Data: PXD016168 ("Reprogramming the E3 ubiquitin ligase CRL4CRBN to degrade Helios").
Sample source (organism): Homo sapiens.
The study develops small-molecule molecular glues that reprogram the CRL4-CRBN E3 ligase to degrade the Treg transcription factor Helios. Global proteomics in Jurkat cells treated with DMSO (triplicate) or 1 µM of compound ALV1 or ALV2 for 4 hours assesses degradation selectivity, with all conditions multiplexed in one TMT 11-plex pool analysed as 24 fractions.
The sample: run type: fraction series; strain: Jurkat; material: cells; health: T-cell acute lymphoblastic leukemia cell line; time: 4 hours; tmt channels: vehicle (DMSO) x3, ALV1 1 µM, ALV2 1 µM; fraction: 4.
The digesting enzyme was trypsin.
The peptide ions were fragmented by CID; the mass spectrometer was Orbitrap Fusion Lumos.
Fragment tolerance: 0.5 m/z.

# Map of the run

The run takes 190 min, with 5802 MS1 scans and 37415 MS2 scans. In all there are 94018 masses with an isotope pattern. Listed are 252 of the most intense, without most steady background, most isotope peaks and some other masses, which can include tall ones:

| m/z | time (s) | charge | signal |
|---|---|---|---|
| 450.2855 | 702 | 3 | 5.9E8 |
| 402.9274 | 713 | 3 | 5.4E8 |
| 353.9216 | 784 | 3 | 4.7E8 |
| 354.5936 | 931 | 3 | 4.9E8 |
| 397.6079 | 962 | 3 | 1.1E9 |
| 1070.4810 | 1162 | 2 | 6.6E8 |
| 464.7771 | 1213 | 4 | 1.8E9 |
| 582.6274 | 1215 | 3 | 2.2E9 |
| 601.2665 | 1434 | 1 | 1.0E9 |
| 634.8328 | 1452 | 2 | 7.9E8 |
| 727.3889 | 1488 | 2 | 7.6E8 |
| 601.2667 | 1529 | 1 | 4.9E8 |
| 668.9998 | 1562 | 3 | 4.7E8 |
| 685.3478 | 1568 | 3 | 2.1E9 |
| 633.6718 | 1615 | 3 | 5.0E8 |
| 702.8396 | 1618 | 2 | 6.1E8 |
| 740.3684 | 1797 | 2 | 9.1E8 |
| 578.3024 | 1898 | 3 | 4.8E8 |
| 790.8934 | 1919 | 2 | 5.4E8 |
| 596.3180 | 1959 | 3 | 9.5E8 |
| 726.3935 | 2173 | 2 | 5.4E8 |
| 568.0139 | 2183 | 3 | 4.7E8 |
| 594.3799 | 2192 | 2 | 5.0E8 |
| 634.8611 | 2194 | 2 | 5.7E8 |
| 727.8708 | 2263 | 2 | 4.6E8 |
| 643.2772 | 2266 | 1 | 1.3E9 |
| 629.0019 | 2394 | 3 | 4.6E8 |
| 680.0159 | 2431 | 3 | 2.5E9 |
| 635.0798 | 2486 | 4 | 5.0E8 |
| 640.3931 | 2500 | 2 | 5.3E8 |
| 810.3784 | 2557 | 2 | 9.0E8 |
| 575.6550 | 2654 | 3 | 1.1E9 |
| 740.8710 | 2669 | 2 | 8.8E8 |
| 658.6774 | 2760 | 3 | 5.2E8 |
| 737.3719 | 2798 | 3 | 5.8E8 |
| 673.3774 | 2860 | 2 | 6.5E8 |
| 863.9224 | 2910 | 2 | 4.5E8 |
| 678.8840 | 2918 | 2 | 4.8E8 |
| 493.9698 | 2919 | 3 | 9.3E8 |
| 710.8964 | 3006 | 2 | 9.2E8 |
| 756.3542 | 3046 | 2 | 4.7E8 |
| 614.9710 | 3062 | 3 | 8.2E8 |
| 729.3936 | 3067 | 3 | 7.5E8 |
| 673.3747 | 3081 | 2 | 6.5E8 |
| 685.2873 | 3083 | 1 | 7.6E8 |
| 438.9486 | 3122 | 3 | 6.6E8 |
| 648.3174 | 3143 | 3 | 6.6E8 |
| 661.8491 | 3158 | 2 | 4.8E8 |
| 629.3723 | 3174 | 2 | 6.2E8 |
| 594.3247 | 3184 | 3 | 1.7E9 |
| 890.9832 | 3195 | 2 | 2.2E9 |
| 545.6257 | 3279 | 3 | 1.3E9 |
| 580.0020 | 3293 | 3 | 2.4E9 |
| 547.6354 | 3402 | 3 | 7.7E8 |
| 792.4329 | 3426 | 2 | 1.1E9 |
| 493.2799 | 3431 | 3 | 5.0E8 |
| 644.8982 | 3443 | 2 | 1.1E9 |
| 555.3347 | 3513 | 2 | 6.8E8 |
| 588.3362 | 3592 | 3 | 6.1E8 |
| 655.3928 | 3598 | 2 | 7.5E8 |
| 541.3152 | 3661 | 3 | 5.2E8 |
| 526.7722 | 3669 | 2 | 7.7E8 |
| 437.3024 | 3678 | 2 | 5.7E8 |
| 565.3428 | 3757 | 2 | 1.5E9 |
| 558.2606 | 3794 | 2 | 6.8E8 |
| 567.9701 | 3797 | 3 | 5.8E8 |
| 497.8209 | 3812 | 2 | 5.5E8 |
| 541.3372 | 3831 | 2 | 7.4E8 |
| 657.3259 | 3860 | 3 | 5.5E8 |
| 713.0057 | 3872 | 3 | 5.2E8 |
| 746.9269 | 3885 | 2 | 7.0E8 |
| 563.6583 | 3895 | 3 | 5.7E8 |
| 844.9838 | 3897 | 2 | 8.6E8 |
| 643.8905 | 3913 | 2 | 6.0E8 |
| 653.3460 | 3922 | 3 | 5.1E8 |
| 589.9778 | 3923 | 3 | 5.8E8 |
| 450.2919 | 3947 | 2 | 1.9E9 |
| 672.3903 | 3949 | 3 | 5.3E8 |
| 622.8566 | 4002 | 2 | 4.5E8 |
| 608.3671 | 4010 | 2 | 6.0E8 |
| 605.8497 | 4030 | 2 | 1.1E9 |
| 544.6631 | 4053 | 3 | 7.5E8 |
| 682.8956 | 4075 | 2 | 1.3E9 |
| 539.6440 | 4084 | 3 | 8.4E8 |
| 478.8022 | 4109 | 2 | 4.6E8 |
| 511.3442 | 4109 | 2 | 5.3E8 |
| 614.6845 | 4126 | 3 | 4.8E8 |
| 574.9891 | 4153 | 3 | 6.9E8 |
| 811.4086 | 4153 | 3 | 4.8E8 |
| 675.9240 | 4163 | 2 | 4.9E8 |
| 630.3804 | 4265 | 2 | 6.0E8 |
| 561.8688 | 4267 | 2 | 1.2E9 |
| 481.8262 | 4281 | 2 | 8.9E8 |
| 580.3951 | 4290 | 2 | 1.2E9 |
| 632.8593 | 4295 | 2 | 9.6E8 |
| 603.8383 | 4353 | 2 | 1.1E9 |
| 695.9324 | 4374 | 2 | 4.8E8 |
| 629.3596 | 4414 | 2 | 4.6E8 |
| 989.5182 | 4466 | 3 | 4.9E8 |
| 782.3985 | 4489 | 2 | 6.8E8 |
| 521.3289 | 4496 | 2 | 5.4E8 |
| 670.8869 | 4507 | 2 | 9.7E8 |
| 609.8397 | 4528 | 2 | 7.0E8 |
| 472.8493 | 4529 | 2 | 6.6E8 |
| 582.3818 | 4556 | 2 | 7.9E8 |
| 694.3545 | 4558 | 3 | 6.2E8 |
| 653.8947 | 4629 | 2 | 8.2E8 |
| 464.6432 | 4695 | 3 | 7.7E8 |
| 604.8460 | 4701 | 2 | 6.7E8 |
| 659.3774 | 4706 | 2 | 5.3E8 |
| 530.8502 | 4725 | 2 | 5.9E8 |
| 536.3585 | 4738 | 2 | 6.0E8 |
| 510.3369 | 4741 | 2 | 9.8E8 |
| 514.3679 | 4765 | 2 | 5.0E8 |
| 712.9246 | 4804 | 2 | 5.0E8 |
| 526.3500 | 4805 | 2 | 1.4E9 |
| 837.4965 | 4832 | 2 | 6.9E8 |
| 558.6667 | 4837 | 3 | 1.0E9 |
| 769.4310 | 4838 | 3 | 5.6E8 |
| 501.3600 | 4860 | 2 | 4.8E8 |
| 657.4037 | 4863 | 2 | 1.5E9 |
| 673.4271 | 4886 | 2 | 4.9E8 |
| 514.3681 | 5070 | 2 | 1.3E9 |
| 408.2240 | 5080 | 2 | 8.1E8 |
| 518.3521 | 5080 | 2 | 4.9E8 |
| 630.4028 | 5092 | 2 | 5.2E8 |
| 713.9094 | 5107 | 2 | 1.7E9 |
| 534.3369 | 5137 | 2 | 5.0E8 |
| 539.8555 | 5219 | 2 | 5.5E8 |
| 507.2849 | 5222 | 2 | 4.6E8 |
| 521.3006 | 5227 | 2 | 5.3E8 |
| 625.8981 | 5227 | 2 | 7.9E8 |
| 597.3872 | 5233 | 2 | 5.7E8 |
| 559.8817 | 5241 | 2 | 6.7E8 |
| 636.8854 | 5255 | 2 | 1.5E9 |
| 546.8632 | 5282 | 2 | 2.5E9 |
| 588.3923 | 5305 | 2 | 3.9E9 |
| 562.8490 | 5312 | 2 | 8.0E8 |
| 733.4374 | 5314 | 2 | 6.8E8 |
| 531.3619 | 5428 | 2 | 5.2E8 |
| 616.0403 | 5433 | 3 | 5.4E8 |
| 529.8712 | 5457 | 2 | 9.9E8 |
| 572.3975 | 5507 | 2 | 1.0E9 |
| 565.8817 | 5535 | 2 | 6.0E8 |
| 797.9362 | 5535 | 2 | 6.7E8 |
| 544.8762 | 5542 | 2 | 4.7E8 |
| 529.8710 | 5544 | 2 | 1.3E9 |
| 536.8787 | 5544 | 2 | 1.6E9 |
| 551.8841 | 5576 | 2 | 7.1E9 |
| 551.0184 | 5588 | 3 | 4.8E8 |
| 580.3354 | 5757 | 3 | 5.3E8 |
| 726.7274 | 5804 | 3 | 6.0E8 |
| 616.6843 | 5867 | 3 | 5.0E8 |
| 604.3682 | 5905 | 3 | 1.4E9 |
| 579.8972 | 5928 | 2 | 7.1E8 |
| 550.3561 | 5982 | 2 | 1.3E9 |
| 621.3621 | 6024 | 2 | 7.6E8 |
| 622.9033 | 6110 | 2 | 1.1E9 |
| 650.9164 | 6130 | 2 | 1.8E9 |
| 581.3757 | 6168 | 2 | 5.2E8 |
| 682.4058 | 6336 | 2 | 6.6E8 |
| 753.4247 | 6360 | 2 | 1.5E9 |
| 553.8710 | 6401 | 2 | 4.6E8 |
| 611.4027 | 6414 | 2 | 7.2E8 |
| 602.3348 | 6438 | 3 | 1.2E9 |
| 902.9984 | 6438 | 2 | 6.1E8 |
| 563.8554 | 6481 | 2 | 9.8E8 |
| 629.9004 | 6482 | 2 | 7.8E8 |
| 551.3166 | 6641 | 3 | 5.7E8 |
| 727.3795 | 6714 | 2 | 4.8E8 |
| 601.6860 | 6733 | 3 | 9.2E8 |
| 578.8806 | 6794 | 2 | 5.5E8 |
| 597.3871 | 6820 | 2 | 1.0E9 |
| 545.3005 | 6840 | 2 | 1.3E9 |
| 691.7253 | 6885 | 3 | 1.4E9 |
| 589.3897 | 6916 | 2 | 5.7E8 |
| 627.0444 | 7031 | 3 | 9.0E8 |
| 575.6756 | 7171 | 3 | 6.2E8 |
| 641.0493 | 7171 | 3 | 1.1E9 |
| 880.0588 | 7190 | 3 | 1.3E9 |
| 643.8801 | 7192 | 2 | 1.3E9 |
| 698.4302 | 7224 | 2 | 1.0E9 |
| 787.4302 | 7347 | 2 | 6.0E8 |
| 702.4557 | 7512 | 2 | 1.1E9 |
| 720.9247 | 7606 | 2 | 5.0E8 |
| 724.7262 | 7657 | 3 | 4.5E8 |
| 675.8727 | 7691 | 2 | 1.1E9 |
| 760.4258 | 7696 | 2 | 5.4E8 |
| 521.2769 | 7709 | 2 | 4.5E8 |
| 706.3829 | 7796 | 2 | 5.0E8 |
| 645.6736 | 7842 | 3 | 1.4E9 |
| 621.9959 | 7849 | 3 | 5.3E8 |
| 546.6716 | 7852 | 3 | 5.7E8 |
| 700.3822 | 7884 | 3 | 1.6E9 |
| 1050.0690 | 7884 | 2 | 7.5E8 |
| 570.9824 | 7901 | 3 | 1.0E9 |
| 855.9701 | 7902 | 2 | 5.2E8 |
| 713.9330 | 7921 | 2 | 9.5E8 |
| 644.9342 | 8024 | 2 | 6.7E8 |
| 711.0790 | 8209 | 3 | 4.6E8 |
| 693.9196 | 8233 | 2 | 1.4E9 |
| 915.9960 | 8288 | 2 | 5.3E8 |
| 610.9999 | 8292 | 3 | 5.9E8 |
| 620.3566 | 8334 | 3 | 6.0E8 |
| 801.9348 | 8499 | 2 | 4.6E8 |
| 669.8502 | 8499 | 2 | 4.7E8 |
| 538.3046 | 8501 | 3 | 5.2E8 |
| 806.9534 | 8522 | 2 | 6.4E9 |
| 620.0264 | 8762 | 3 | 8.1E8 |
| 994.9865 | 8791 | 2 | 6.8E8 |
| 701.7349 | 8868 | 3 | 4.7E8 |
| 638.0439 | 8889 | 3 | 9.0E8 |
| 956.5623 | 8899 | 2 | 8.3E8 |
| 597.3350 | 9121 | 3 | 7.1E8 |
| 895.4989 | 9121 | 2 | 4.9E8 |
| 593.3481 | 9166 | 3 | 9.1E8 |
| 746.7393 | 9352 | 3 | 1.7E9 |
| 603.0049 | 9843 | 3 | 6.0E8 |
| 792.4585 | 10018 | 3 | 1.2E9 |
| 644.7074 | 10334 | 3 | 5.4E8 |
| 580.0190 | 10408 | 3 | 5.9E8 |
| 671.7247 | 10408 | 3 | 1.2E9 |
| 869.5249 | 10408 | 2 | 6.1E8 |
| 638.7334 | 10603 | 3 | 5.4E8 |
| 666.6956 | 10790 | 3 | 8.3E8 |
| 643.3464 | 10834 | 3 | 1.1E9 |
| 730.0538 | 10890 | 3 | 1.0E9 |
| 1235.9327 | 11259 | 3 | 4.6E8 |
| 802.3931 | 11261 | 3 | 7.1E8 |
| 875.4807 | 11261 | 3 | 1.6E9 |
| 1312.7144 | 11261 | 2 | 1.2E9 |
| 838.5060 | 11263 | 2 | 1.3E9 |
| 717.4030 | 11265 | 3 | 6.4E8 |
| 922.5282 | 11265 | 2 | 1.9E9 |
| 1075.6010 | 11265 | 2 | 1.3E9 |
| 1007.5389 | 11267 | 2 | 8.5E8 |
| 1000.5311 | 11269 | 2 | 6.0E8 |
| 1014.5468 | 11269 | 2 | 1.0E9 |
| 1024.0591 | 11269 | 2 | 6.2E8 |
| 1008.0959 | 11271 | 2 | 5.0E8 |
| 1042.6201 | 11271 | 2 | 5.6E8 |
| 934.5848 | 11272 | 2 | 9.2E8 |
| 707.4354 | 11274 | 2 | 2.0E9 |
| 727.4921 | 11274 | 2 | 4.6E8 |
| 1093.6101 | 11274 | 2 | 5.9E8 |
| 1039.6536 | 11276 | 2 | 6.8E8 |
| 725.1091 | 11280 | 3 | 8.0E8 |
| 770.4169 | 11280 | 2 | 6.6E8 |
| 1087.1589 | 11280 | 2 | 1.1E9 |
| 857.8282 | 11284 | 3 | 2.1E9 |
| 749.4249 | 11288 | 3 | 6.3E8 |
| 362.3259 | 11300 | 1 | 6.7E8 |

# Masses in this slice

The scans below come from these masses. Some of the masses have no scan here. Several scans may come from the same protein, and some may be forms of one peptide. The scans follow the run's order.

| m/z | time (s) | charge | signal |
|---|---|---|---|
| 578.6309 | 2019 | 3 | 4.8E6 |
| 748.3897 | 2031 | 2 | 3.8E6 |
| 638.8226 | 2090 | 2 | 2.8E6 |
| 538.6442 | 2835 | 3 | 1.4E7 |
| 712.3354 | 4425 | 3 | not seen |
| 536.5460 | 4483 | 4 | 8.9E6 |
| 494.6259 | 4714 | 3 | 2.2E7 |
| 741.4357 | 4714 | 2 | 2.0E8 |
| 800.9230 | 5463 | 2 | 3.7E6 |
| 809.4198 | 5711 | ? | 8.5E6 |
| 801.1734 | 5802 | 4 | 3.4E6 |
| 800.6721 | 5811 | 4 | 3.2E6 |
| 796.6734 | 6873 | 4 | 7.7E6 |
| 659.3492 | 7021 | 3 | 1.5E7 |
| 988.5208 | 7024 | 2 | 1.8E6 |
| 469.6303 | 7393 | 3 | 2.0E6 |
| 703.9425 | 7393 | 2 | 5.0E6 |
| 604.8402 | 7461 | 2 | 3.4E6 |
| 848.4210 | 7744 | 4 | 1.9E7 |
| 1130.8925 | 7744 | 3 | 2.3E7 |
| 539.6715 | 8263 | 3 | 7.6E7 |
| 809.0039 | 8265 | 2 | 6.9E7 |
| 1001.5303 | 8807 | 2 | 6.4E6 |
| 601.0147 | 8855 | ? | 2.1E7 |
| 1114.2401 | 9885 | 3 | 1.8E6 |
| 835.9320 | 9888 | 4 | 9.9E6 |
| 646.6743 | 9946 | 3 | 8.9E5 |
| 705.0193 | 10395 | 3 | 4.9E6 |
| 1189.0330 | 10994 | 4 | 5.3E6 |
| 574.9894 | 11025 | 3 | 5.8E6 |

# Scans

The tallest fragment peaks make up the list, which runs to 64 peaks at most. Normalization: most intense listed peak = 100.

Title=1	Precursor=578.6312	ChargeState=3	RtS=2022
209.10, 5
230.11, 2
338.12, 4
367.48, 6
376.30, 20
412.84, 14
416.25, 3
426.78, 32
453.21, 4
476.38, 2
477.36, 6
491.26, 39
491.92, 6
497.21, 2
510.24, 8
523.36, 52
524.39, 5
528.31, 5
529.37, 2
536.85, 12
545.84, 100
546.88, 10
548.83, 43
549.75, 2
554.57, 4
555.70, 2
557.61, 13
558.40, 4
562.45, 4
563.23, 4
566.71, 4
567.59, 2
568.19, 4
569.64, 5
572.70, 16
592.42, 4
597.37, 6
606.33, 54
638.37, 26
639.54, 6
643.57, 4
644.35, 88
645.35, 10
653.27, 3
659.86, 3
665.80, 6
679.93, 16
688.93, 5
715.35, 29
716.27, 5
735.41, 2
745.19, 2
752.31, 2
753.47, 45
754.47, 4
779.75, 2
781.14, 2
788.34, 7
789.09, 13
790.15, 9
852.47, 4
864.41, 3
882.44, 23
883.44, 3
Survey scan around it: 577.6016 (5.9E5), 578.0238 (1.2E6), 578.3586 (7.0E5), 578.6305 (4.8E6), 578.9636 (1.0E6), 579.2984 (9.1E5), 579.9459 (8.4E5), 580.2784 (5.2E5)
Interpreted peaks: y1 = 376.30; y2 = 523.36; y3 = 638.37; y4 = 753.47; y5 = 882.44; y6^2 = 510.24; y7^2 = 545.84; y9^2 = 659.86; b2 = 416.25; b4 = 644.35; b5 = 715.35; b6 = 852.47; b6^2 = 426.78; b7^2 = 491.26; b8^2 = 548.83; b9^2 = 606.33; b10^2 = 679.93; y7-H2O^2 = 536.85; precursor-H2O^3 = 572.70; y2 isotope = 524.39; y3 isotope = 639.54; b4 isotope = 645.35; b5 isotope = 716.27; y4 isotope = 754.47; y5 isotope = 883.44
Peptide call: (tmt)-GEIDAHEDS(fo)FK(tmt)
Confidence: 90%
Source protein: Spectrin alpha chain, non-erythrocytic 1 (SPTAN1, Q13813)

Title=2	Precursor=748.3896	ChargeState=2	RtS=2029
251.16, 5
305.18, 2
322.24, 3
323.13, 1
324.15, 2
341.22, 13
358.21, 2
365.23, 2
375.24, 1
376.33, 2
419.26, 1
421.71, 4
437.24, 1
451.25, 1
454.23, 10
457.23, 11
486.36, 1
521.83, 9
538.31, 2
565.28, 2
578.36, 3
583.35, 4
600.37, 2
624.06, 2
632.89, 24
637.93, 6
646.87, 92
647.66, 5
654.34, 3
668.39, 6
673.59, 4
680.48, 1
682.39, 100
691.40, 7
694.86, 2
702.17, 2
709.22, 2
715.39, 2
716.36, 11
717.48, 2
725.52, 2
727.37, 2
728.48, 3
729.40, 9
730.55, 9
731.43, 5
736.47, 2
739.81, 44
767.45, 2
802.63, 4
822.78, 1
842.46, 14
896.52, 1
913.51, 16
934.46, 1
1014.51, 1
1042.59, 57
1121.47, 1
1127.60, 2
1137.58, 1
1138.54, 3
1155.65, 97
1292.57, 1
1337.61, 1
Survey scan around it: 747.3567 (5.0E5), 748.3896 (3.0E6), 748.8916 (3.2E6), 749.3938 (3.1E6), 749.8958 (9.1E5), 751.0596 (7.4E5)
Interpreted peaks: y3 = 341.22; y4 = 454.23; y6 = 654.34; y7 = 767.45; b4 = 729.40; b5 = 842.46; b6 = 913.51; b7 = 1042.59; b8 = 1155.65; b9^2 = 646.87; b10^2 = 682.39; a8 = 1127.60; precursor-H2O^2 = 739.81
Peptide call: (tmt)-QQNELAELHAN
Confidence: 99%
Source protein: Nuclear mitotic apparatus protein 1 (NUMA1, Q14980)

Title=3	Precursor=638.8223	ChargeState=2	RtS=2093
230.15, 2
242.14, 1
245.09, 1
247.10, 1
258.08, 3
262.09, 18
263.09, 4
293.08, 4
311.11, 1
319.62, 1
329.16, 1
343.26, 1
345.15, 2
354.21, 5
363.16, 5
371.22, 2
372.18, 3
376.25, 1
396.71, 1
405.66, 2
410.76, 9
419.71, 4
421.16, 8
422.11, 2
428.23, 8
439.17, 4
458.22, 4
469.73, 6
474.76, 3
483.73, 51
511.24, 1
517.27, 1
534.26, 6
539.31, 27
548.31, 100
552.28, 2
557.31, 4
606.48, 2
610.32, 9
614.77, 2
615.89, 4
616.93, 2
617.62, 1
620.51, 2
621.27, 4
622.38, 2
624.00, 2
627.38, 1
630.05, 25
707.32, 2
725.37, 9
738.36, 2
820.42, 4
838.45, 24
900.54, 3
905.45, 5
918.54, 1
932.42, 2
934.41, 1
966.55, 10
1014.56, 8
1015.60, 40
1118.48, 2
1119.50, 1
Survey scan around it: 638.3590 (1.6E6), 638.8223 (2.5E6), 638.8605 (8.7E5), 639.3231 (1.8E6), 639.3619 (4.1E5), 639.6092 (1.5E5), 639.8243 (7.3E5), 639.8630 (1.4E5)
Interpreted peaks: y2 = 311.11; y3 = 439.17; y4 = 552.28; y6 = 738.36; b3 = 539.31; b5 = 725.37; b5^2 = 363.16; b6 = 838.45; b6^2 = 419.71; b7 = 966.55; b7^2 = 483.73; b8^2 = 548.31; y2-H2O = 293.08; y3-H2O = 421.16; y4-H2O = 534.26; y5-H2O = 621.27; b5-H2O = 707.32; b6-H2O = 820.42; b6-H2O^2 = 410.76; a4 = 610.32; precursor-H2O^2 = 630.05; y5-H2O isotope = 622.38
Peptide call: (tmt)-DGHVSLQEY
Confidence: 99%
Source protein: Spectrin alpha chain, non-erythrocytic 1 (SPTAN1, Q13813)

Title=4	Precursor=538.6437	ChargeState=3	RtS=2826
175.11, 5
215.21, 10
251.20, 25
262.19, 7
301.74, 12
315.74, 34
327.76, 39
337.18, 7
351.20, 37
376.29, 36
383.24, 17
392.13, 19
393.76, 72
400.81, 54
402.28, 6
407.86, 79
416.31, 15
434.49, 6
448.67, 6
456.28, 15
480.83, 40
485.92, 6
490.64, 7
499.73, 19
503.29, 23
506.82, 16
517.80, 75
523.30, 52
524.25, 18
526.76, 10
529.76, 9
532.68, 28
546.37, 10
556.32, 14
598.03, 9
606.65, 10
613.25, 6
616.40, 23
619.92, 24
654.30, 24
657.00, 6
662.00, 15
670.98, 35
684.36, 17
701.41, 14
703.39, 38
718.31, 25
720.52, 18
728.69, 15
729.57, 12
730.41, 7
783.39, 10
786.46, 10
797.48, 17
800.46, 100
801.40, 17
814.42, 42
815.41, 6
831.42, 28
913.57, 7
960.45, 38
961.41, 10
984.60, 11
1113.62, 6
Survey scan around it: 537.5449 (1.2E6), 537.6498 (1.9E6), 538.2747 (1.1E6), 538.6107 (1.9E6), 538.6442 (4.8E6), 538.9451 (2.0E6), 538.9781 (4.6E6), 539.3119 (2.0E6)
Interpreted peaks: y1 = 175.11; y3 = 402.28; y4 = 503.29; y5 = 616.40; y6 = 703.39; y7 = 800.46; y7^2 = 400.81; y8 = 913.57; y9 = 984.60; y10 = 1113.62; b2^2 = 251.20; b3^2 = 315.74; b4 = 701.41; b4^2 = 351.20; b5 = 814.42; b5^2 = 407.86; b6^2 = 456.28; b7^2 = 499.73; b8^2 = 556.32; b10^2 = 670.98; b11^2 = 720.52; y7-NH3 = 783.39; b3-NH3 = 613.25; b4-NH3 = 684.36; b5-NH3 = 797.48; b9-H2O^2 = 598.03; b10-H2O^2 = 662.00; a5 = 786.46; precursor-H2O^3 = 532.68; y7 isotope = 801.40; b5 isotope = 815.41
Peptide call: (tmt)-RDEALPSLTQVR
Confidence: 99%
Source protein: DNA excision repair protein ERCC-5 (ERCC5, P28715)

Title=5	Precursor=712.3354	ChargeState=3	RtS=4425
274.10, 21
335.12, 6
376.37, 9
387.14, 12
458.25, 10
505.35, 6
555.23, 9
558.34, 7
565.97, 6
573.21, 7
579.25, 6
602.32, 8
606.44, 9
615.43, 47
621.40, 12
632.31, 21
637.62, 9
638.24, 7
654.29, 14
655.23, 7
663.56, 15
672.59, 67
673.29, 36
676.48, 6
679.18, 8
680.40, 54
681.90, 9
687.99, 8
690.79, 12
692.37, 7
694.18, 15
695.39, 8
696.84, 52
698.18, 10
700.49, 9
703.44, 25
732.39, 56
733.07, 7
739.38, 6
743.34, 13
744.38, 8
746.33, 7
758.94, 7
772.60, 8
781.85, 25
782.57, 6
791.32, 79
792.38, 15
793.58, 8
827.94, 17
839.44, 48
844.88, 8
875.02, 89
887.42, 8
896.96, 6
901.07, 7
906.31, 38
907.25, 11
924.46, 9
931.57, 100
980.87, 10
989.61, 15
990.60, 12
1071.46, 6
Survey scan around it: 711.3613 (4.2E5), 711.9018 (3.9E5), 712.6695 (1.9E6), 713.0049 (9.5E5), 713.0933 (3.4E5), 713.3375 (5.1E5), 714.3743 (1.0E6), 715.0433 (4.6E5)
Interpreted peaks: y2 = 335.12; y4 = 579.25; y5 = 694.18; y6 = 791.32; y7 = 906.31; y8^2 = 632.31; y9^2 = 696.84; y10^2 = 732.39; y11^2 = 781.85; y12^2 = 839.44; y13^2 = 875.02; y14^2 = 931.57; y14^3 = 621.40; b2 = 274.10; b3 = 387.14; b4 = 458.25; b5 = 573.21; b7 = 743.34; b9^2 = 615.43; b10^2 = 672.59; b14^2 = 901.07; b15^2 = 980.87; y9-H2O^2 = 687.99; b5-H2O = 555.23; b6-H2O = 654.29; b9-H2O^2 = 606.44; b6-H2O isotope = 655.23; b7 isotope = 744.38; y6 isotope = 792.38; y7 isotope = 907.25
Peptide call: SWLADVAEK(tmt)DPDEDC(cam)R
Confidence: 99%
Source protein: Telomere length regulation protein TEL2 homolog (TELO2, Q9Y4R8)

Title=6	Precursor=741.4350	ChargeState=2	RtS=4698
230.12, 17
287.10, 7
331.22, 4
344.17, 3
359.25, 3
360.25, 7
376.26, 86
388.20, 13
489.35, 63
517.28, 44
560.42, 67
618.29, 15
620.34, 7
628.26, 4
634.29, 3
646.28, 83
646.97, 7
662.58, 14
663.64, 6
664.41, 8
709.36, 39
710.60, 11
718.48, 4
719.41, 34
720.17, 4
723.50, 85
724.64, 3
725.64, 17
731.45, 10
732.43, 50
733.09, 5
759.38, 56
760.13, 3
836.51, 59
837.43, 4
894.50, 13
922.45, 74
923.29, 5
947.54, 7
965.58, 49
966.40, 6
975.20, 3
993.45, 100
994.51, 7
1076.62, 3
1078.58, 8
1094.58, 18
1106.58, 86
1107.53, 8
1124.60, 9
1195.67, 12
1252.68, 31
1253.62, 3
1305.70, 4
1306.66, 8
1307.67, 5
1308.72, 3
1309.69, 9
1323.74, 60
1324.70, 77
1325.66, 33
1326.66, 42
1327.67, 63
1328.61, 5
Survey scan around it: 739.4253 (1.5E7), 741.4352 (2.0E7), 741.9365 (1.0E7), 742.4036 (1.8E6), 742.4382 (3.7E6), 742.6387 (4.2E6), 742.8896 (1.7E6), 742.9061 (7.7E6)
Interpreted peaks: y1 = 376.26; y2 = 489.35; y3 = 560.42; y4 = 723.50; y5 = 836.51; y6 = 965.58; y7 = 1094.58; y8 = 1195.67; b1 = 287.10; b2 = 388.20; b3 = 517.28; b4 = 646.28; b5 = 759.38; b6 = 922.45; b7 = 993.45; b8 = 1106.58; y1-NH3 = 359.25; y6-H2O = 947.54; y7-H2O = 1076.62; b4-H2O = 628.26; a2 = 360.25; a4 = 618.29; a5 = 731.45; a6 = 894.50; a8 = 1078.58; precursor-H2O^2 = 732.43; y4 isotope = 724.64; y5 isotope = 837.43; b6 isotope = 923.29; y6 isotope = 966.40; b7 isotope = 994.51; b8 isotope = 1107.53
Peptide call: (tmt)-GTEELYAIK(tmt)
Confidence: 99%
Source protein: Protein kinase C alpha type (PRKCA, P17252)

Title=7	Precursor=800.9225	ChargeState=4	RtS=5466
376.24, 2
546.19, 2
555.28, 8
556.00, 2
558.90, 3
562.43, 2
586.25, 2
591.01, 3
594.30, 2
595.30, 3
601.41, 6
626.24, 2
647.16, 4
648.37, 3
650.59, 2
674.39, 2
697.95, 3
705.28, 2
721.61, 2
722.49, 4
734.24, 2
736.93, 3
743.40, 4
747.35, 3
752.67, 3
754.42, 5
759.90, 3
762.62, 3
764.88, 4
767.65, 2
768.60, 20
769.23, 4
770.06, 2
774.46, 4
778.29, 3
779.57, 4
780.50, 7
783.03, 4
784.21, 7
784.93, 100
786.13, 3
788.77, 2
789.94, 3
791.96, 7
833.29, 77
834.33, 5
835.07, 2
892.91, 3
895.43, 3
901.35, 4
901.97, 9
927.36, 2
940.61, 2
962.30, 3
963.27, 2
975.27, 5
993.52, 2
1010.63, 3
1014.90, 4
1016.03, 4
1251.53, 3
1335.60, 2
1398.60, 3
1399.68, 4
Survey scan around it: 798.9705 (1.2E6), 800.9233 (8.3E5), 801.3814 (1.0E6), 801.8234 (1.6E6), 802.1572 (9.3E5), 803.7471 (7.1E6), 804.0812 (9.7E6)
Interpreted peaks: y1 = 376.24; y12^2 = 784.93; y13^2 = 833.29; y14^2 = 901.97; y15^2 = 975.27; y16^2 = 1010.63; b5 = 705.28; b8^2 = 555.28; b10 = 1251.53; b11 = 1398.60; b12^2 = 768.60
Peptide call: (tmt)-SVMTGEQM(ox)AAFHPSSTPNPLERPIK(tmt) isolated at M+1
Confidence: 95%
Source protein: Rho GTPase-activating protein 25 (ARHGAP25, P42331)

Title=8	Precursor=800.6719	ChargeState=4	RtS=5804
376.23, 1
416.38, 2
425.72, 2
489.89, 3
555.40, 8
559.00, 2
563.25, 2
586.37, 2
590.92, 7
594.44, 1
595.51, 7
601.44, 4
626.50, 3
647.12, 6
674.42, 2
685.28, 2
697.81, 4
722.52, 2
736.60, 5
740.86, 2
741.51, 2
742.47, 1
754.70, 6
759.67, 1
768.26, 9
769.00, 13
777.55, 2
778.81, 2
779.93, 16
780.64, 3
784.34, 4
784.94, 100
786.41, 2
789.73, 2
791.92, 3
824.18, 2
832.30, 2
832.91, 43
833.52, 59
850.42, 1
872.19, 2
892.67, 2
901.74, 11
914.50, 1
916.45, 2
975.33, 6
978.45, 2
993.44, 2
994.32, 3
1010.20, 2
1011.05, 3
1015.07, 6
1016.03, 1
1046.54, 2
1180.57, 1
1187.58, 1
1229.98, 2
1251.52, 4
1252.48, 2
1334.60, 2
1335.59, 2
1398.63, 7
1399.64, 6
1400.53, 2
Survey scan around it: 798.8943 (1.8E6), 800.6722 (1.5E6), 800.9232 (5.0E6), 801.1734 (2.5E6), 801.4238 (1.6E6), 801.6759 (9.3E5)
Interpreted peaks: y9^2 = 647.12; y12^2 = 784.94; y13^2 = 832.91; y14^2 = 901.74; y15^2 = 975.33; b2 = 416.38; b7 = 978.45; b8^2 = 555.40; b10 = 1251.52; b11 = 1398.63; b12^2 = 768.26; b10 isotope = 1252.48; b11 isotope = 1399.64
Peptide call: (tmt)-SVM(ox)TGEQMAAFHPSSTPNPLERPIK(tmt)
Confidence: 99%
Source protein: Rho GTPase-activating protein 25 (ARHGAP25, P42331)

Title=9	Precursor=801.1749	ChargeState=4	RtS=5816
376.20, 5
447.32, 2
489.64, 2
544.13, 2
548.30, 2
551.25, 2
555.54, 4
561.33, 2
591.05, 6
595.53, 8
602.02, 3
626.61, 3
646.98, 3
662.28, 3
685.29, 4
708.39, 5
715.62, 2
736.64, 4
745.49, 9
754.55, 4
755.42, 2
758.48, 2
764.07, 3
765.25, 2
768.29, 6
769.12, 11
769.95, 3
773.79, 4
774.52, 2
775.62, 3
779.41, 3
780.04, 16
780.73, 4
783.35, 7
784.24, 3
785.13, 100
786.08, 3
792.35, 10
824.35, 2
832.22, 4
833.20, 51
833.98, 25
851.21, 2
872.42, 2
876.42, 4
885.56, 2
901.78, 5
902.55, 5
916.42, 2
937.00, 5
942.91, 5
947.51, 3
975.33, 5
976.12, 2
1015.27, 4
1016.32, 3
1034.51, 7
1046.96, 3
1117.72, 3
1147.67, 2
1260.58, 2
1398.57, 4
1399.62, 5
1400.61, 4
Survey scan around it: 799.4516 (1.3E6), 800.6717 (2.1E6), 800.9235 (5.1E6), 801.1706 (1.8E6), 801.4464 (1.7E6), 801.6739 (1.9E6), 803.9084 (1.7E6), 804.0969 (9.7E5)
Interpreted peaks: y1 = 376.20; y13^2 = 833.20; b11 = 1398.57
Peptide call: (tmt)-SVMTGEQM(ox)AAFHPSSTPNPLERPIK(tmt) isolated at M+2
Confidence: 55%
Other contenders: (tmt)-SVM(ox)TGEQMAAFHPSSTPNPLERPIK(tmt) isolated at M+2, probability 15%; something unlisted, probability 30%
Source protein: Rho GTPase-activating protein 25 (ARHGAP25, P42331), if the peptide is right

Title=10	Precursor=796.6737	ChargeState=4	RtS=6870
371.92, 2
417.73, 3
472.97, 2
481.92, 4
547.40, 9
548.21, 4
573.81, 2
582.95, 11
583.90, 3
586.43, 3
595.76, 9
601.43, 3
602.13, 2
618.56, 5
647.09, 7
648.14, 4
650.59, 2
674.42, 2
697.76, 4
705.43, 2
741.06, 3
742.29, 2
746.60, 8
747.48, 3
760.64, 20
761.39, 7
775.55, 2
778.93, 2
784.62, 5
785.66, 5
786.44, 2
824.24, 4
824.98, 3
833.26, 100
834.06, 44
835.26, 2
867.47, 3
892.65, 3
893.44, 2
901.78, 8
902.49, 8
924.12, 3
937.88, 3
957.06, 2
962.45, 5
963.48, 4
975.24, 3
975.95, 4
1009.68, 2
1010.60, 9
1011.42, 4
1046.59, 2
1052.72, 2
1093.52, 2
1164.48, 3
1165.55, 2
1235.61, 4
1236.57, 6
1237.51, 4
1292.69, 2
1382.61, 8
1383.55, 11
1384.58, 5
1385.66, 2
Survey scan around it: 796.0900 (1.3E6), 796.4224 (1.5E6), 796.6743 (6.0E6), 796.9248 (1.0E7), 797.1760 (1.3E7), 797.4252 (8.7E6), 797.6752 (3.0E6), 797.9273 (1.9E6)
Compared with scan 8, this peptide measures about 15.99 Da lighter. Shared peaks include scan 8's y9^2, y12^2, y13^2 and y15^2. Moved by the same mass, divided by the ion's charge: scan 8's b7 to 962.45, b10 to 1235.61, b11 to 1382.61, b12^2 to 760.64.
Interpreted peaks: y3 = 586.43; y9^2 = 647.09; y11^2 = 741.06; y12^2 = 784.62; y13^2 = 833.26; y15^2 = 975.24; y16^2 = 1010.60; b7 = 962.45; b9 = 1164.48; b9^2 = 582.95; b10 = 1235.61; b11 = 1382.61; b12^2 = 760.64; b3 or b8^2 = 547.40; y14-NH3^3 or y14-H2O^3 = 595.76; b7 isotope = 963.48; b9 isotope = 1165.55
Peptide call: (tmt)-SVMTGEQMAAFHPSSTPNPLERPIK(tmt)
Confidence: 99%
Source protein: Rho GTPase-activating protein 25 (ARHGAP25, P42331)

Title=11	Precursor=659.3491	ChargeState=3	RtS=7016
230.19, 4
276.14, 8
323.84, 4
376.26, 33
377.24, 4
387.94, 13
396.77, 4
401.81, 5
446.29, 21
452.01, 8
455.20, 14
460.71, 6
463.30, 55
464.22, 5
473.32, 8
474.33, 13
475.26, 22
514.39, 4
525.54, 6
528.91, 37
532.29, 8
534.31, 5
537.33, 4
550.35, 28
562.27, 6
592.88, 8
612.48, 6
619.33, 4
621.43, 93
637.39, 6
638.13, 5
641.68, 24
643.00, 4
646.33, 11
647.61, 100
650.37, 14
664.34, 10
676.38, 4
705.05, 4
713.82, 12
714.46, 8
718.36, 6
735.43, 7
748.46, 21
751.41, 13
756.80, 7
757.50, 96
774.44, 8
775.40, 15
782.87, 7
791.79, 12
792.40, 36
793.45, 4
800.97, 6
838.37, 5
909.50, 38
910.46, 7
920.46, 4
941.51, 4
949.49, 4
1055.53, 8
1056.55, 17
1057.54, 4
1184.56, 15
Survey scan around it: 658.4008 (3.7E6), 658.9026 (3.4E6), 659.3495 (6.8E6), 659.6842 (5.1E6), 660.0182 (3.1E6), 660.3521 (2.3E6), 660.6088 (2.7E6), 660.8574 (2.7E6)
Interpreted peaks: y1 = 376.26; y2 = 463.30; y3 = 550.35; y3^2 = 276.14; y4 = 664.34; y5 = 735.43; y6 = 792.40; y6^2 = 396.77; y7 = 920.46; y7^2 = 460.71; y8^2 = 534.31; b2 = 537.33; b3 = 650.37; b4 = 751.41; b5 = 838.37; b6 = 909.50; b6^2 = 455.20; b7 = 1056.55; b7^2 = 528.91; b8 = 1184.56; b8^2 = 592.88; b9^2 = 621.43; b11^2 = 713.82; b12^2 = 757.50; b13^2 = 800.97; y2-NH3 = 446.29; y3-H2O = 532.29; y4-H2O = 646.33; y5-NH3 = 718.36; y6-H2O = 774.44; y6-NH3 = 775.40; b9-H2O^2 = 612.48; b12-H2O^2 = 748.46; b13-H2O^2 = 791.79; y1 isotope = 377.24; y2 isotope = 464.22; y6 isotope = 793.45; b6 isotope = 910.46; b7 isotope = 1057.54
Peptide call: (tmt)-C(cam)FLTSAFQGANSSK(tmt)
Confidence: 99%
Source protein: Rho GTPase-activating protein 25 (ARHGAP25, P42331)

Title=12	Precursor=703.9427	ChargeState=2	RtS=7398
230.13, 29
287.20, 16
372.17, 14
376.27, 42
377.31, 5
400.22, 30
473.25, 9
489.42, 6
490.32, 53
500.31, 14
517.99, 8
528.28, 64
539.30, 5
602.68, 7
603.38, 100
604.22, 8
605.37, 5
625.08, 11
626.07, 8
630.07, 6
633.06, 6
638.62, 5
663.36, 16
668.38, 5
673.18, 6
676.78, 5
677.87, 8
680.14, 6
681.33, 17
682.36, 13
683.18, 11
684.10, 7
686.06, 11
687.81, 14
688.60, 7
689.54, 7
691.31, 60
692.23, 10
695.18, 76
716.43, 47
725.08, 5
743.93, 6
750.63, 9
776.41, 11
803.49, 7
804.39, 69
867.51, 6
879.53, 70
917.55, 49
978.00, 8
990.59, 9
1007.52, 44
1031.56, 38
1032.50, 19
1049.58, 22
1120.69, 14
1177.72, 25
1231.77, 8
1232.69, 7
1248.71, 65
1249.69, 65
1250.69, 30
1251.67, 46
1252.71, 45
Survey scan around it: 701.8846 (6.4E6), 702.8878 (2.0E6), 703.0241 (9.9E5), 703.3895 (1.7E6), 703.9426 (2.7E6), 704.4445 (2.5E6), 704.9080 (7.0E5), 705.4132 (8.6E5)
Interpreted peaks: y1 = 376.27; y2 = 490.32; y3 = 603.38; y4 = 716.43; y5 = 879.53; y6 = 1007.52; y7 = 1120.69; b1 = 287.20; b2 = 400.22; b3 = 528.28; b4 = 691.31; b5 = 804.39; b6 = 917.55; b7 = 1031.56; y2-NH3 = 473.25; y6-NH3 = 990.59; a2 = 372.17; a3 = 500.31; a4 = 663.36; a5 = 776.41; precursor-H2O^2 = 695.18; y1 isotope = 377.31; y3 isotope = 604.22; b4 isotope = 692.23; b7 isotope = 1032.50
Peptide call: (tmt)-GLQYILNK(tmt)
Confidence: 99%
Source protein: Nicotinamide phosphoribosyltransferase (NAMPT, P43490)

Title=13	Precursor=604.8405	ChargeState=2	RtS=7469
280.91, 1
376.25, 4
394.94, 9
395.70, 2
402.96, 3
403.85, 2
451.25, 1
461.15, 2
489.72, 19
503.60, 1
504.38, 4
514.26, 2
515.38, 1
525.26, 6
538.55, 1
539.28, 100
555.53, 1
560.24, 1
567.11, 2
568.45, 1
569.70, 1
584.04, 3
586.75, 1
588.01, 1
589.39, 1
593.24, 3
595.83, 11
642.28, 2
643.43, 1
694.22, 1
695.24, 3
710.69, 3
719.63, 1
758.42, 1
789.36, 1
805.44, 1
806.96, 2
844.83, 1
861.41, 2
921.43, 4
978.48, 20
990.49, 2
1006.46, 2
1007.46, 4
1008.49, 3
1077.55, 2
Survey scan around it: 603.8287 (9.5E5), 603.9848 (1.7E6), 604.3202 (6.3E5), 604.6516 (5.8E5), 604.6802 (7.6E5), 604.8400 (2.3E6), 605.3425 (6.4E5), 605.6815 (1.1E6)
Interpreted peaks: b6 = 921.43; b7 = 978.48; y8-NH3 = 861.41; precursor-H2O^2 = 595.83
Peptide call: (tmt)-TIAQDYGVL
Confidence: 90%
Source protein: Peroxiredoxin-1 (PRDX1, Q06830)

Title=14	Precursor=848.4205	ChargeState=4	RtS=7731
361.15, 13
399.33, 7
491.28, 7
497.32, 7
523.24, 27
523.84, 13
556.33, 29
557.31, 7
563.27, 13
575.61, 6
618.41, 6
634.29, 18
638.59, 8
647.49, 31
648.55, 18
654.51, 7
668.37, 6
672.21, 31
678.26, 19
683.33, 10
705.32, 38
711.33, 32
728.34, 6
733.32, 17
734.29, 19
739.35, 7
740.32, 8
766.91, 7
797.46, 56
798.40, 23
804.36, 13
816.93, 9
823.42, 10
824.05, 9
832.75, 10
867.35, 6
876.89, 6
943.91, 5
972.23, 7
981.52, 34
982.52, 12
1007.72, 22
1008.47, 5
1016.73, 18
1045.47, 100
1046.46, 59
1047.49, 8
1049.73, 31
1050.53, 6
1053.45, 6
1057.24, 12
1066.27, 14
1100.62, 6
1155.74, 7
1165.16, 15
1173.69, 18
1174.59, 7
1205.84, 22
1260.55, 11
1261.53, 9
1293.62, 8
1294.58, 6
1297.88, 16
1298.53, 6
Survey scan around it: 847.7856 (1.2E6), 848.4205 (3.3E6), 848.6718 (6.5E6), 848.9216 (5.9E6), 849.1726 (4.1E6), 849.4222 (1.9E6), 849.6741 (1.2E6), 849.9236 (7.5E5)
Interpreted peaks: y2 = 361.15; y4 = 563.27; y5 = 634.29; y6 = 733.32; y7 = 804.36; y10 = 1045.47; y10^2 = 523.24; y12 = 1260.55; y20^2 = 1049.73; y23^2 = 1205.84; y25^2 = 1297.88; b3 = 556.33; b6 = 797.46; b8 = 981.52; b11 = 1293.62; b11^2 = 647.49; b18^2 = 1016.73; b19^2 = 1066.27; b18-H2O^2 = 1007.72; b19-H2O^2 = 1057.24; b21^2 or y11 = 1173.69; b3 isotope = 557.31; b6 isotope = 798.40; b8 isotope = 982.52; y10 isotope = 1046.46; y12 isotope = 1261.53; b11 isotope = 1294.58
Peptide call: (tmt)-TPQPGSPSPNTPC(cam)LPEAAVSQPGSAVASDWR
Confidence: 90%
Source protein: Telomere length regulation protein TEL2 homolog (TELO2, Q9Y4R8)

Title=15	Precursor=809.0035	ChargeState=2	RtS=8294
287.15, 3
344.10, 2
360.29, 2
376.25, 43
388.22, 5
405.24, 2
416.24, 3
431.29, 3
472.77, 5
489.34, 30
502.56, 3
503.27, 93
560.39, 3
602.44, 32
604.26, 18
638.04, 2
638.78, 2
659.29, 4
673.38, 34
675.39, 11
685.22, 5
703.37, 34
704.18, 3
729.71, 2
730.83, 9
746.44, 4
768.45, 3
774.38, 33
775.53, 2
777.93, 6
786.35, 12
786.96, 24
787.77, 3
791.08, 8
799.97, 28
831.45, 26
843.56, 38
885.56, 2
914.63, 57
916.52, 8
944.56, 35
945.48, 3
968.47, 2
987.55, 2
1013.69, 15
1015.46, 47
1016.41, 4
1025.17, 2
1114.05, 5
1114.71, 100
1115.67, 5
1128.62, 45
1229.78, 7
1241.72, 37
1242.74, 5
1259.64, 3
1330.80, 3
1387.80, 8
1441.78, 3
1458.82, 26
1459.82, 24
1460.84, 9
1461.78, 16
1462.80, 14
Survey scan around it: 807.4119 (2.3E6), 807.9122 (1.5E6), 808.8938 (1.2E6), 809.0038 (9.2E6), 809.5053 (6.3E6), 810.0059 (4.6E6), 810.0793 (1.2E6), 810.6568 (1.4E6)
Interpreted peaks: y1 = 376.25; y2 = 489.34; y3 = 602.44; y4 = 673.38; y5 = 786.35; y6 = 843.56; y7 = 914.63; y8 = 1013.69; y9 = 1114.71; y10 = 1229.78; y11 = 1330.80; b1 = 287.15; b2 = 388.22; b3 = 503.27; b4 = 604.26; b5 = 703.37; b6 = 774.38; b7 = 831.45; b8 = 944.56; b9 = 1015.46; b10 = 1128.62; b11 = 1241.72; y5-H2O = 768.45; b5-H2O = 685.22; a2 = 360.29; a5 = 675.39; a6 = 746.44; a8 = 916.52; a9 = 987.55; precursor-H2O^2 = 799.97; b5 isotope = 704.18; b6 isotope = 775.53; b8 isotope = 945.48; b9 isotope = 1016.41; y9 isotope = 1115.67; b11 isotope = 1242.74
Peptide call: (tmt)-GTDTVAGLALIK(tmt)
Confidence: 99%
Source protein: Nicotinamide phosphoribosyltransferase (NAMPT, P43490)

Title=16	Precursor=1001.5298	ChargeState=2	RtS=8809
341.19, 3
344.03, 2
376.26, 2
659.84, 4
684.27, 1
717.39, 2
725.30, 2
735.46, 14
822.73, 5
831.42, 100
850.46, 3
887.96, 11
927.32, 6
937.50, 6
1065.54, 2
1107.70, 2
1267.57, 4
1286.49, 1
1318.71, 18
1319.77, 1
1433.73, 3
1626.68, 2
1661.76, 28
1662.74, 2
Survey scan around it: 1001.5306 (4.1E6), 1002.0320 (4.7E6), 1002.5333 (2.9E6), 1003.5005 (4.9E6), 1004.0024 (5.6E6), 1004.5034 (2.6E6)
Interpreted peaks: y1 = 376.26; y4 = 735.46; y5 = 850.46; y6 = 937.50; y10 = 1318.71; y10^2 = 659.84; y11 = 1433.73; y13 = 1661.76; y13^2 = 831.42; y14^2 = 887.96; b3 = 341.19; b6 = 684.27; b10 = 1065.54; b12 = 1267.57; b15 = 1626.68; y4-H2O = 717.39; y10 isotope = 1319.77; y13 isotope = 1662.74
Peptide call: NLIPMDPNGLSDPYVK(tmt)
Confidence: 99%
Source protein: Protein kinase C alpha type (PRKCA, P17252) (or a close relative)

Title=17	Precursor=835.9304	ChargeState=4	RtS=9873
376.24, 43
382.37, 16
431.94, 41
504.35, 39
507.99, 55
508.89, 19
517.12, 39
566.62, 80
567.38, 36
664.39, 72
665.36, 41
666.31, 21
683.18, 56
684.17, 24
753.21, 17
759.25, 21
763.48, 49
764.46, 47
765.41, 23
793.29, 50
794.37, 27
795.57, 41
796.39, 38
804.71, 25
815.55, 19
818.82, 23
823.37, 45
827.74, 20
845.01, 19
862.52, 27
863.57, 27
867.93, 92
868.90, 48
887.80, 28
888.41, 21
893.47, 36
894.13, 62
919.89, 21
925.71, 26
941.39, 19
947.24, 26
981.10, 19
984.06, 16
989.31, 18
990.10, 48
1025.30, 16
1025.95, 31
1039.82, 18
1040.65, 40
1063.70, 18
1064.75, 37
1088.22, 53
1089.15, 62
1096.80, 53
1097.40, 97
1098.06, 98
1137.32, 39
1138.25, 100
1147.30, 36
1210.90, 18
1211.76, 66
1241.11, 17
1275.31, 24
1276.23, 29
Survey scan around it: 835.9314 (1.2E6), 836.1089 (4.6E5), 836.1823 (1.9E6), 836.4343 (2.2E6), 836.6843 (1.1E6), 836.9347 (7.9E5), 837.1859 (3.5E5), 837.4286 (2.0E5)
Interpreted peaks: y1 = 376.24; y2 = 504.35; y4 = 793.29; y11^2 = 818.82; y12^2 = 867.93; y14^2 = 989.31; y15^2 = 1039.82; y16^2 = 1096.80; b5 = 763.48; b5^2 = 382.37; b6 = 862.52; b13^2 = 804.71; b18^2 = 1063.70; b19^2 = 1137.32; b20^2 = 1210.90; b13-H2O^2 = 795.57; y3 or b4 = 664.39; y4 isotope = 794.37
Peptide call: (tmt)-VSTFVVSTVNTQDPHVNAFFQEC(cam)QK(tmt)
Confidence: 99%
Source protein: Dedicator of cytokinesis protein 10 (DOCK10, Q96BY6)

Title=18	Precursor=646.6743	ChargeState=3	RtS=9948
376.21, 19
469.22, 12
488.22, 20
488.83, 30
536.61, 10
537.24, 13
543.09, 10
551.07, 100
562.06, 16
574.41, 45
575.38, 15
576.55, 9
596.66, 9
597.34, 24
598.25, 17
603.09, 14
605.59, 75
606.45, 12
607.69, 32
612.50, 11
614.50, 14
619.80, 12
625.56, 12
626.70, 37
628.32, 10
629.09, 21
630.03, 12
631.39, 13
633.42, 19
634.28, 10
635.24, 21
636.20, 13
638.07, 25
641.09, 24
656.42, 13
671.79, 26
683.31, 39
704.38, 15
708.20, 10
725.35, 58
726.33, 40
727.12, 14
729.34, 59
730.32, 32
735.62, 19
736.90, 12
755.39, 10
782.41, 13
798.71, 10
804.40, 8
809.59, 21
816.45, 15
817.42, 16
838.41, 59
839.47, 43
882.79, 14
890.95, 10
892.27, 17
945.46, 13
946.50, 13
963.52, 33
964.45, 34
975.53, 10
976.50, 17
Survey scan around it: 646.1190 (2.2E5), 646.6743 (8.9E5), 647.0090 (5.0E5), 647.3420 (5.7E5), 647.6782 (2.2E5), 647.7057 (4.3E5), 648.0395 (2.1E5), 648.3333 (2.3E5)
Interpreted peaks: y3 = 469.22; y4 = 597.34; y5 = 725.35; y6 = 838.41; y7 = 975.53; y7^2 = 488.22; y8^2 = 562.06; y9^2 = 605.59; b5 = 729.34; b6 = 816.45; b7 = 963.52; b8^2 = 551.07; b9^2 = 607.69; b11^2 = 735.62; b7-H2O = 945.46; b5 isotope = 730.32
Peptide call: (tmt)-AQ(deam)LADSFHLQQFFR
Confidence: 85%
Other contenders: something unlisted, probability 15%
Source protein: Spectrin alpha chain, non-erythrocytic 1 (SPTAN1, Q13813)

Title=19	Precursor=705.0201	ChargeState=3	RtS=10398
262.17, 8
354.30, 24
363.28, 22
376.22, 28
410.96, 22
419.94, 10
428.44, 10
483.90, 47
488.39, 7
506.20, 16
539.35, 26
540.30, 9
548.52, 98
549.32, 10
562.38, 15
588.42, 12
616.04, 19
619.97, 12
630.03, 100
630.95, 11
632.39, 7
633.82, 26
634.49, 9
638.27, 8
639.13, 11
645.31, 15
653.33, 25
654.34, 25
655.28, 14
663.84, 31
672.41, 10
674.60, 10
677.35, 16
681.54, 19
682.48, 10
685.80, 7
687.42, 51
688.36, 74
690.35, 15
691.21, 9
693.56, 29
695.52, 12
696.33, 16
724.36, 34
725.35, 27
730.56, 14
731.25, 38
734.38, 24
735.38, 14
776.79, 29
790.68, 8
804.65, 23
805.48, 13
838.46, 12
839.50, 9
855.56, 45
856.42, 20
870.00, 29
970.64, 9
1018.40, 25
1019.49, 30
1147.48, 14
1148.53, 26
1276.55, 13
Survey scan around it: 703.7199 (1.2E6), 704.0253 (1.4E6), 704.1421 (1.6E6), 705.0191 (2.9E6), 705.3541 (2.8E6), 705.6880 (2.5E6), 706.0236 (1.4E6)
Against scan 3, the neutral mass is about 836.41 Da heavier. Shared peaks include that scan's b5^2, b6, b6^2, b7^2 and b8^2. Moved by the same mass: that scan's y2 to 1147.48 (y9 here).
Interpreted peaks: y2 = 262.17; y4 = 506.20; y5 = 653.33; y6 = 724.36; y7 = 855.56; y7^2 = 428.44; y8 = 1018.40; y9 = 1147.48; b5^2 = 363.28; b6 = 838.46; b6^2 = 419.94; b7^2 = 483.90; b8^2 = 548.52; b9^2 = 630.03; b10^2 = 695.52; b11^2 = 731.25; b12^2 = 804.65; b13^2 = 870.00; y4-H2O = 488.39; y11-H2O^2 = 685.80; b3 or b8-H2O^2 = 539.35
Peptide call: (tmt)-DGHVSLQEYMAFMISR
Confidence: 99%
Source protein: Spectrin alpha chain, non-erythrocytic 1 (SPTAN1, Q13813)

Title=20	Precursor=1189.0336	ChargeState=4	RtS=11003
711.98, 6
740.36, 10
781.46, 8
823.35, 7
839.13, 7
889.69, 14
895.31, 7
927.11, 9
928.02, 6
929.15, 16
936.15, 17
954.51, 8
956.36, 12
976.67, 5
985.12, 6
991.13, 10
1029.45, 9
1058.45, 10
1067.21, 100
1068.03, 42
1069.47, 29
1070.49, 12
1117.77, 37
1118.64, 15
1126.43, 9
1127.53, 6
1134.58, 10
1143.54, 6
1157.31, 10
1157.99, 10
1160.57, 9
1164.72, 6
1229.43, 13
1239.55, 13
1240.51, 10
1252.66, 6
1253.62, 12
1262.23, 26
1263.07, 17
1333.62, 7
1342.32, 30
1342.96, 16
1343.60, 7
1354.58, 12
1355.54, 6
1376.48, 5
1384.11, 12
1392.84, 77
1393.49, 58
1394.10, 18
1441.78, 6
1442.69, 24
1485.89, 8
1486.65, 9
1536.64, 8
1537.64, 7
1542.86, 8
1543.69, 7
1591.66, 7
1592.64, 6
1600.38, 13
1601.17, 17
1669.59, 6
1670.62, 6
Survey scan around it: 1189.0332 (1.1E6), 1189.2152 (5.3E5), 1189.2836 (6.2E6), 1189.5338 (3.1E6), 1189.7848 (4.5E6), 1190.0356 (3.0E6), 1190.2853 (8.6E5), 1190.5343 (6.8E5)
Interpreted peaks: y12^2 = 781.46; y13^2 = 839.13; y18^2 = 1117.77; y21^2 = 1342.32; y21^3 = 895.31; y22^2 = 1392.84; y24^2 = 1485.89; y25^2 = 1542.86; y26^2 = 1600.38; y35^3 = 1376.48; b4 = 740.36; b6 = 956.36; b7 = 1069.47; b8 = 1126.43; b9 = 1239.55; b10 = 1354.58; b11 = 1441.78; b13 = 1669.59; b5-H2O = 823.35; b11-H3PO4 = 1343.60; b12-H2O = 1536.64; y26^3 or y17^2 = 1067.21; y20^2 or b21-H3PO4^2 = 1262.23; b7 isotope = 1070.49; b9 isotope = 1240.51; b10 isotope = 1355.54; b12-H2O isotope = 1537.64; b13 isotope = 1670.62
Peptide call: (tmt)-S(ph)TELTDLGLDSLDNSVTC(cam)EC(cam)TPEETDSSENNLHADFAK(tmt)
Confidence: 45%
Other contenders: (tmt)-ST(ph)ELTDLGLDSLDNSVTC(cam)EC(cam)TPEETDSSENNLHADFAK(tmt), probability 40%; (tmt)-STELT(ph)DLGLDSLDNSVTC(cam)EC(cam)TPEETDSSENNLHADFAK(tmt), probability 5%
Source protein: Dedicator of cytokinesis protein 10 (DOCK10, Q96BY6)

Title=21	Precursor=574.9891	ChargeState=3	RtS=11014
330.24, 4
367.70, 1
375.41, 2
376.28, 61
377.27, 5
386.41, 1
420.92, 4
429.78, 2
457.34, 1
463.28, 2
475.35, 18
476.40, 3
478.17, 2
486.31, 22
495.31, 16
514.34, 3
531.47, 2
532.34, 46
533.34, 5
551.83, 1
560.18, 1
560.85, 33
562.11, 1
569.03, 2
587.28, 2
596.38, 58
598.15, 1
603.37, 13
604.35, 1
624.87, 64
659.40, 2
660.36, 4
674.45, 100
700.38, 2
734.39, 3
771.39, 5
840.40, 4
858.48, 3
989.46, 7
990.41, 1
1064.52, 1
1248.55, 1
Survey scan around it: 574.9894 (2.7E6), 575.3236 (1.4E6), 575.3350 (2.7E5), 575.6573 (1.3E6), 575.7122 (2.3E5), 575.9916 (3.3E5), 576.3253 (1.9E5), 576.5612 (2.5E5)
Interpreted peaks: y1 = 376.28; y2 = 475.35; y3 = 532.34; y4 = 603.37; y5 = 734.39; b3 = 587.28; b4 = 700.38; b5 = 771.39; b6 = 858.48; b6^2 = 429.78; b7 = 989.46; b7^2 = 495.31; b8^2 = 560.85; b9^2 = 596.38; b10 = 1248.55; b10^2 = 624.87; b11^2 = 674.45; y3-H2O = 514.34; b6-H2O = 840.40; b6-H2O^2 = 420.92; b7-H2O^2 = 486.31; y1 isotope = 377.27; y2 isotope = 476.40; y3 isotope = 533.34; y4 isotope = 604.35; b7 isotope = 990.41
Peptide call: (tmt)-DELLASMMAGVK(tmt)
Confidence: 99%
Source protein: Telomere length regulation protein TEL2 homolog (TELO2, Q9Y4R8)

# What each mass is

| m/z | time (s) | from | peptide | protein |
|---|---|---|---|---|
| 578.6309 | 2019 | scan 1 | (tmt)-GEIDAHEDS(fo)FK(tmt) | SPTAN1 |
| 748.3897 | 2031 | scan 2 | (tmt)-QQNELAELHAN | NUMA1 |
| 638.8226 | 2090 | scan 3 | (tmt)-DGHVSLQEY | SPTAN1 |
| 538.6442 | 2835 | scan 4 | (tmt)-RDEALPSLTQVR | ERCC5 |
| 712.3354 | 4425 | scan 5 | SWLADVAEK(tmt)DPDEDC(cam)R | TELO2 |
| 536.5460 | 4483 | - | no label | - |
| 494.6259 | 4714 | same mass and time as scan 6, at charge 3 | (tmt)-GTEELYAIK(tmt) | PRKCA |
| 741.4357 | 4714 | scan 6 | (tmt)-GTEELYAIK(tmt) | PRKCA |
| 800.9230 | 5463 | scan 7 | (tmt)-SVMTGEQM(ox)AAFHPSSTPNPLERPIK(tmt) isolated at M+1 | ARHGAP25 |
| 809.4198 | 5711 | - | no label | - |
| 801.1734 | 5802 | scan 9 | (tmt)-SVMTGEQM(ox)AAFHPSSTPNPLERPIK(tmt) isolated at M+2 (uncertain) | ARHGAP25, if the peptide is right |
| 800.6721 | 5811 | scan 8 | (tmt)-SVM(ox)TGEQMAAFHPSSTPNPLERPIK(tmt) | ARHGAP25 |
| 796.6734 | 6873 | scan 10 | (tmt)-SVMTGEQMAAFHPSSTPNPLERPIK(tmt) | ARHGAP25 |
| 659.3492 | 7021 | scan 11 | (tmt)-C(cam)FLTSAFQGANSSK(tmt) | ARHGAP25 |
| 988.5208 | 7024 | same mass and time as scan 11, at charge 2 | (tmt)-C(cam)FLTSAFQGANSSK(tmt) | ARHGAP25 |
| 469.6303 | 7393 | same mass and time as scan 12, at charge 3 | (tmt)-GLQYILNK(tmt) | NAMPT |
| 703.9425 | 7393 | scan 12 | (tmt)-GLQYILNK(tmt) | NAMPT |
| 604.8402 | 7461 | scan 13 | (tmt)-TIAQDYGVL | PRDX1 |
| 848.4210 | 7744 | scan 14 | (tmt)-TPQPGSPSPNTPC(cam)LPEAAVSQPGSAVASDWR | TELO2 |
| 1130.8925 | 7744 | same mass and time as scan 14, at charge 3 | (tmt)-TPQPGSPSPNTPC(cam)LPEAAVSQPGSAVASDWR | TELO2 |
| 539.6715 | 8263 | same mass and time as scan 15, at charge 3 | (tmt)-GTDTVAGLALIK(tmt) | NAMPT |
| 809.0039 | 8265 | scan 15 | (tmt)-GTDTVAGLALIK(tmt) | NAMPT |
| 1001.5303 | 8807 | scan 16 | NLIPMDPNGLSDPYVK(tmt) | PRKCA (or a close relative) |
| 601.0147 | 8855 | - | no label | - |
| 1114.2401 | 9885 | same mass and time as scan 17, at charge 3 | (tmt)-VSTFVVSTVNTQDPHVNAFFQEC(cam)QK(tmt) | DOCK10 |
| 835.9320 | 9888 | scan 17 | (tmt)-VSTFVVSTVNTQDPHVNAFFQEC(cam)QK(tmt) | DOCK10 |
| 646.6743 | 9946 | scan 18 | (tmt)-AQ(deam)LADSFHLQQFFR | SPTAN1 |
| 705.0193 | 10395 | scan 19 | (tmt)-DGHVSLQEYMAFMISR | SPTAN1 |
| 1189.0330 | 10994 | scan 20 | (tmt)-S(ph)TELTDLGLDSLDNSVTC(cam)EC(cam)TPEETDSSENNLHADFAK(tmt) (site uncertain) | DOCK10 |
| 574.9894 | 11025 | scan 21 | (tmt)-DELLASMMAGVK(tmt) | TELO2 |

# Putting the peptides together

- Scans 1, 3, 18 and 19: 4 peptides of Spectrin alpha chain, non-erythrocytic 1 (SPTAN1, Q13813). These scans cover residues 408-418, 567-580 and 2383-2398 of its 2472 residues.
- Scans 5, 14 and 21: 3 peptides of Telomere length regulation protein TEL2 homolog (TELO2, Q9Y4R8). These scans cover residues 381-392, 632-662 and 799-814 of its 837 residues.
- Scans 6 and 16: 2 peptides of Protein kinase C alpha type (PRKCA, P17252). These scans cover residues 182-197 and 360-368 of its 672 residues. 1 of the peptides could also come from a close relative.
- Scans 7, 8, 10 and 11: 2 peptides of Rho GTPase-activating protein 25 (ARHGAP25, P42331). These scans cover residues 25-49 and 448-461 of its 645 residues. Scan 9 may belong here too.
- Scans 12 and 15: 2 peptides of Nicotinamide phosphoribosyltransferase (NAMPT, P43490). These scans cover residues 61-68 and 217-228 of its 491 residues.
- Scans 17 and 20: 2 peptides of Dedicator of cytokinesis protein 10 (DOCK10, Q96BY6). These scans cover residues 302-339 and 845-869 of its 2186 residues.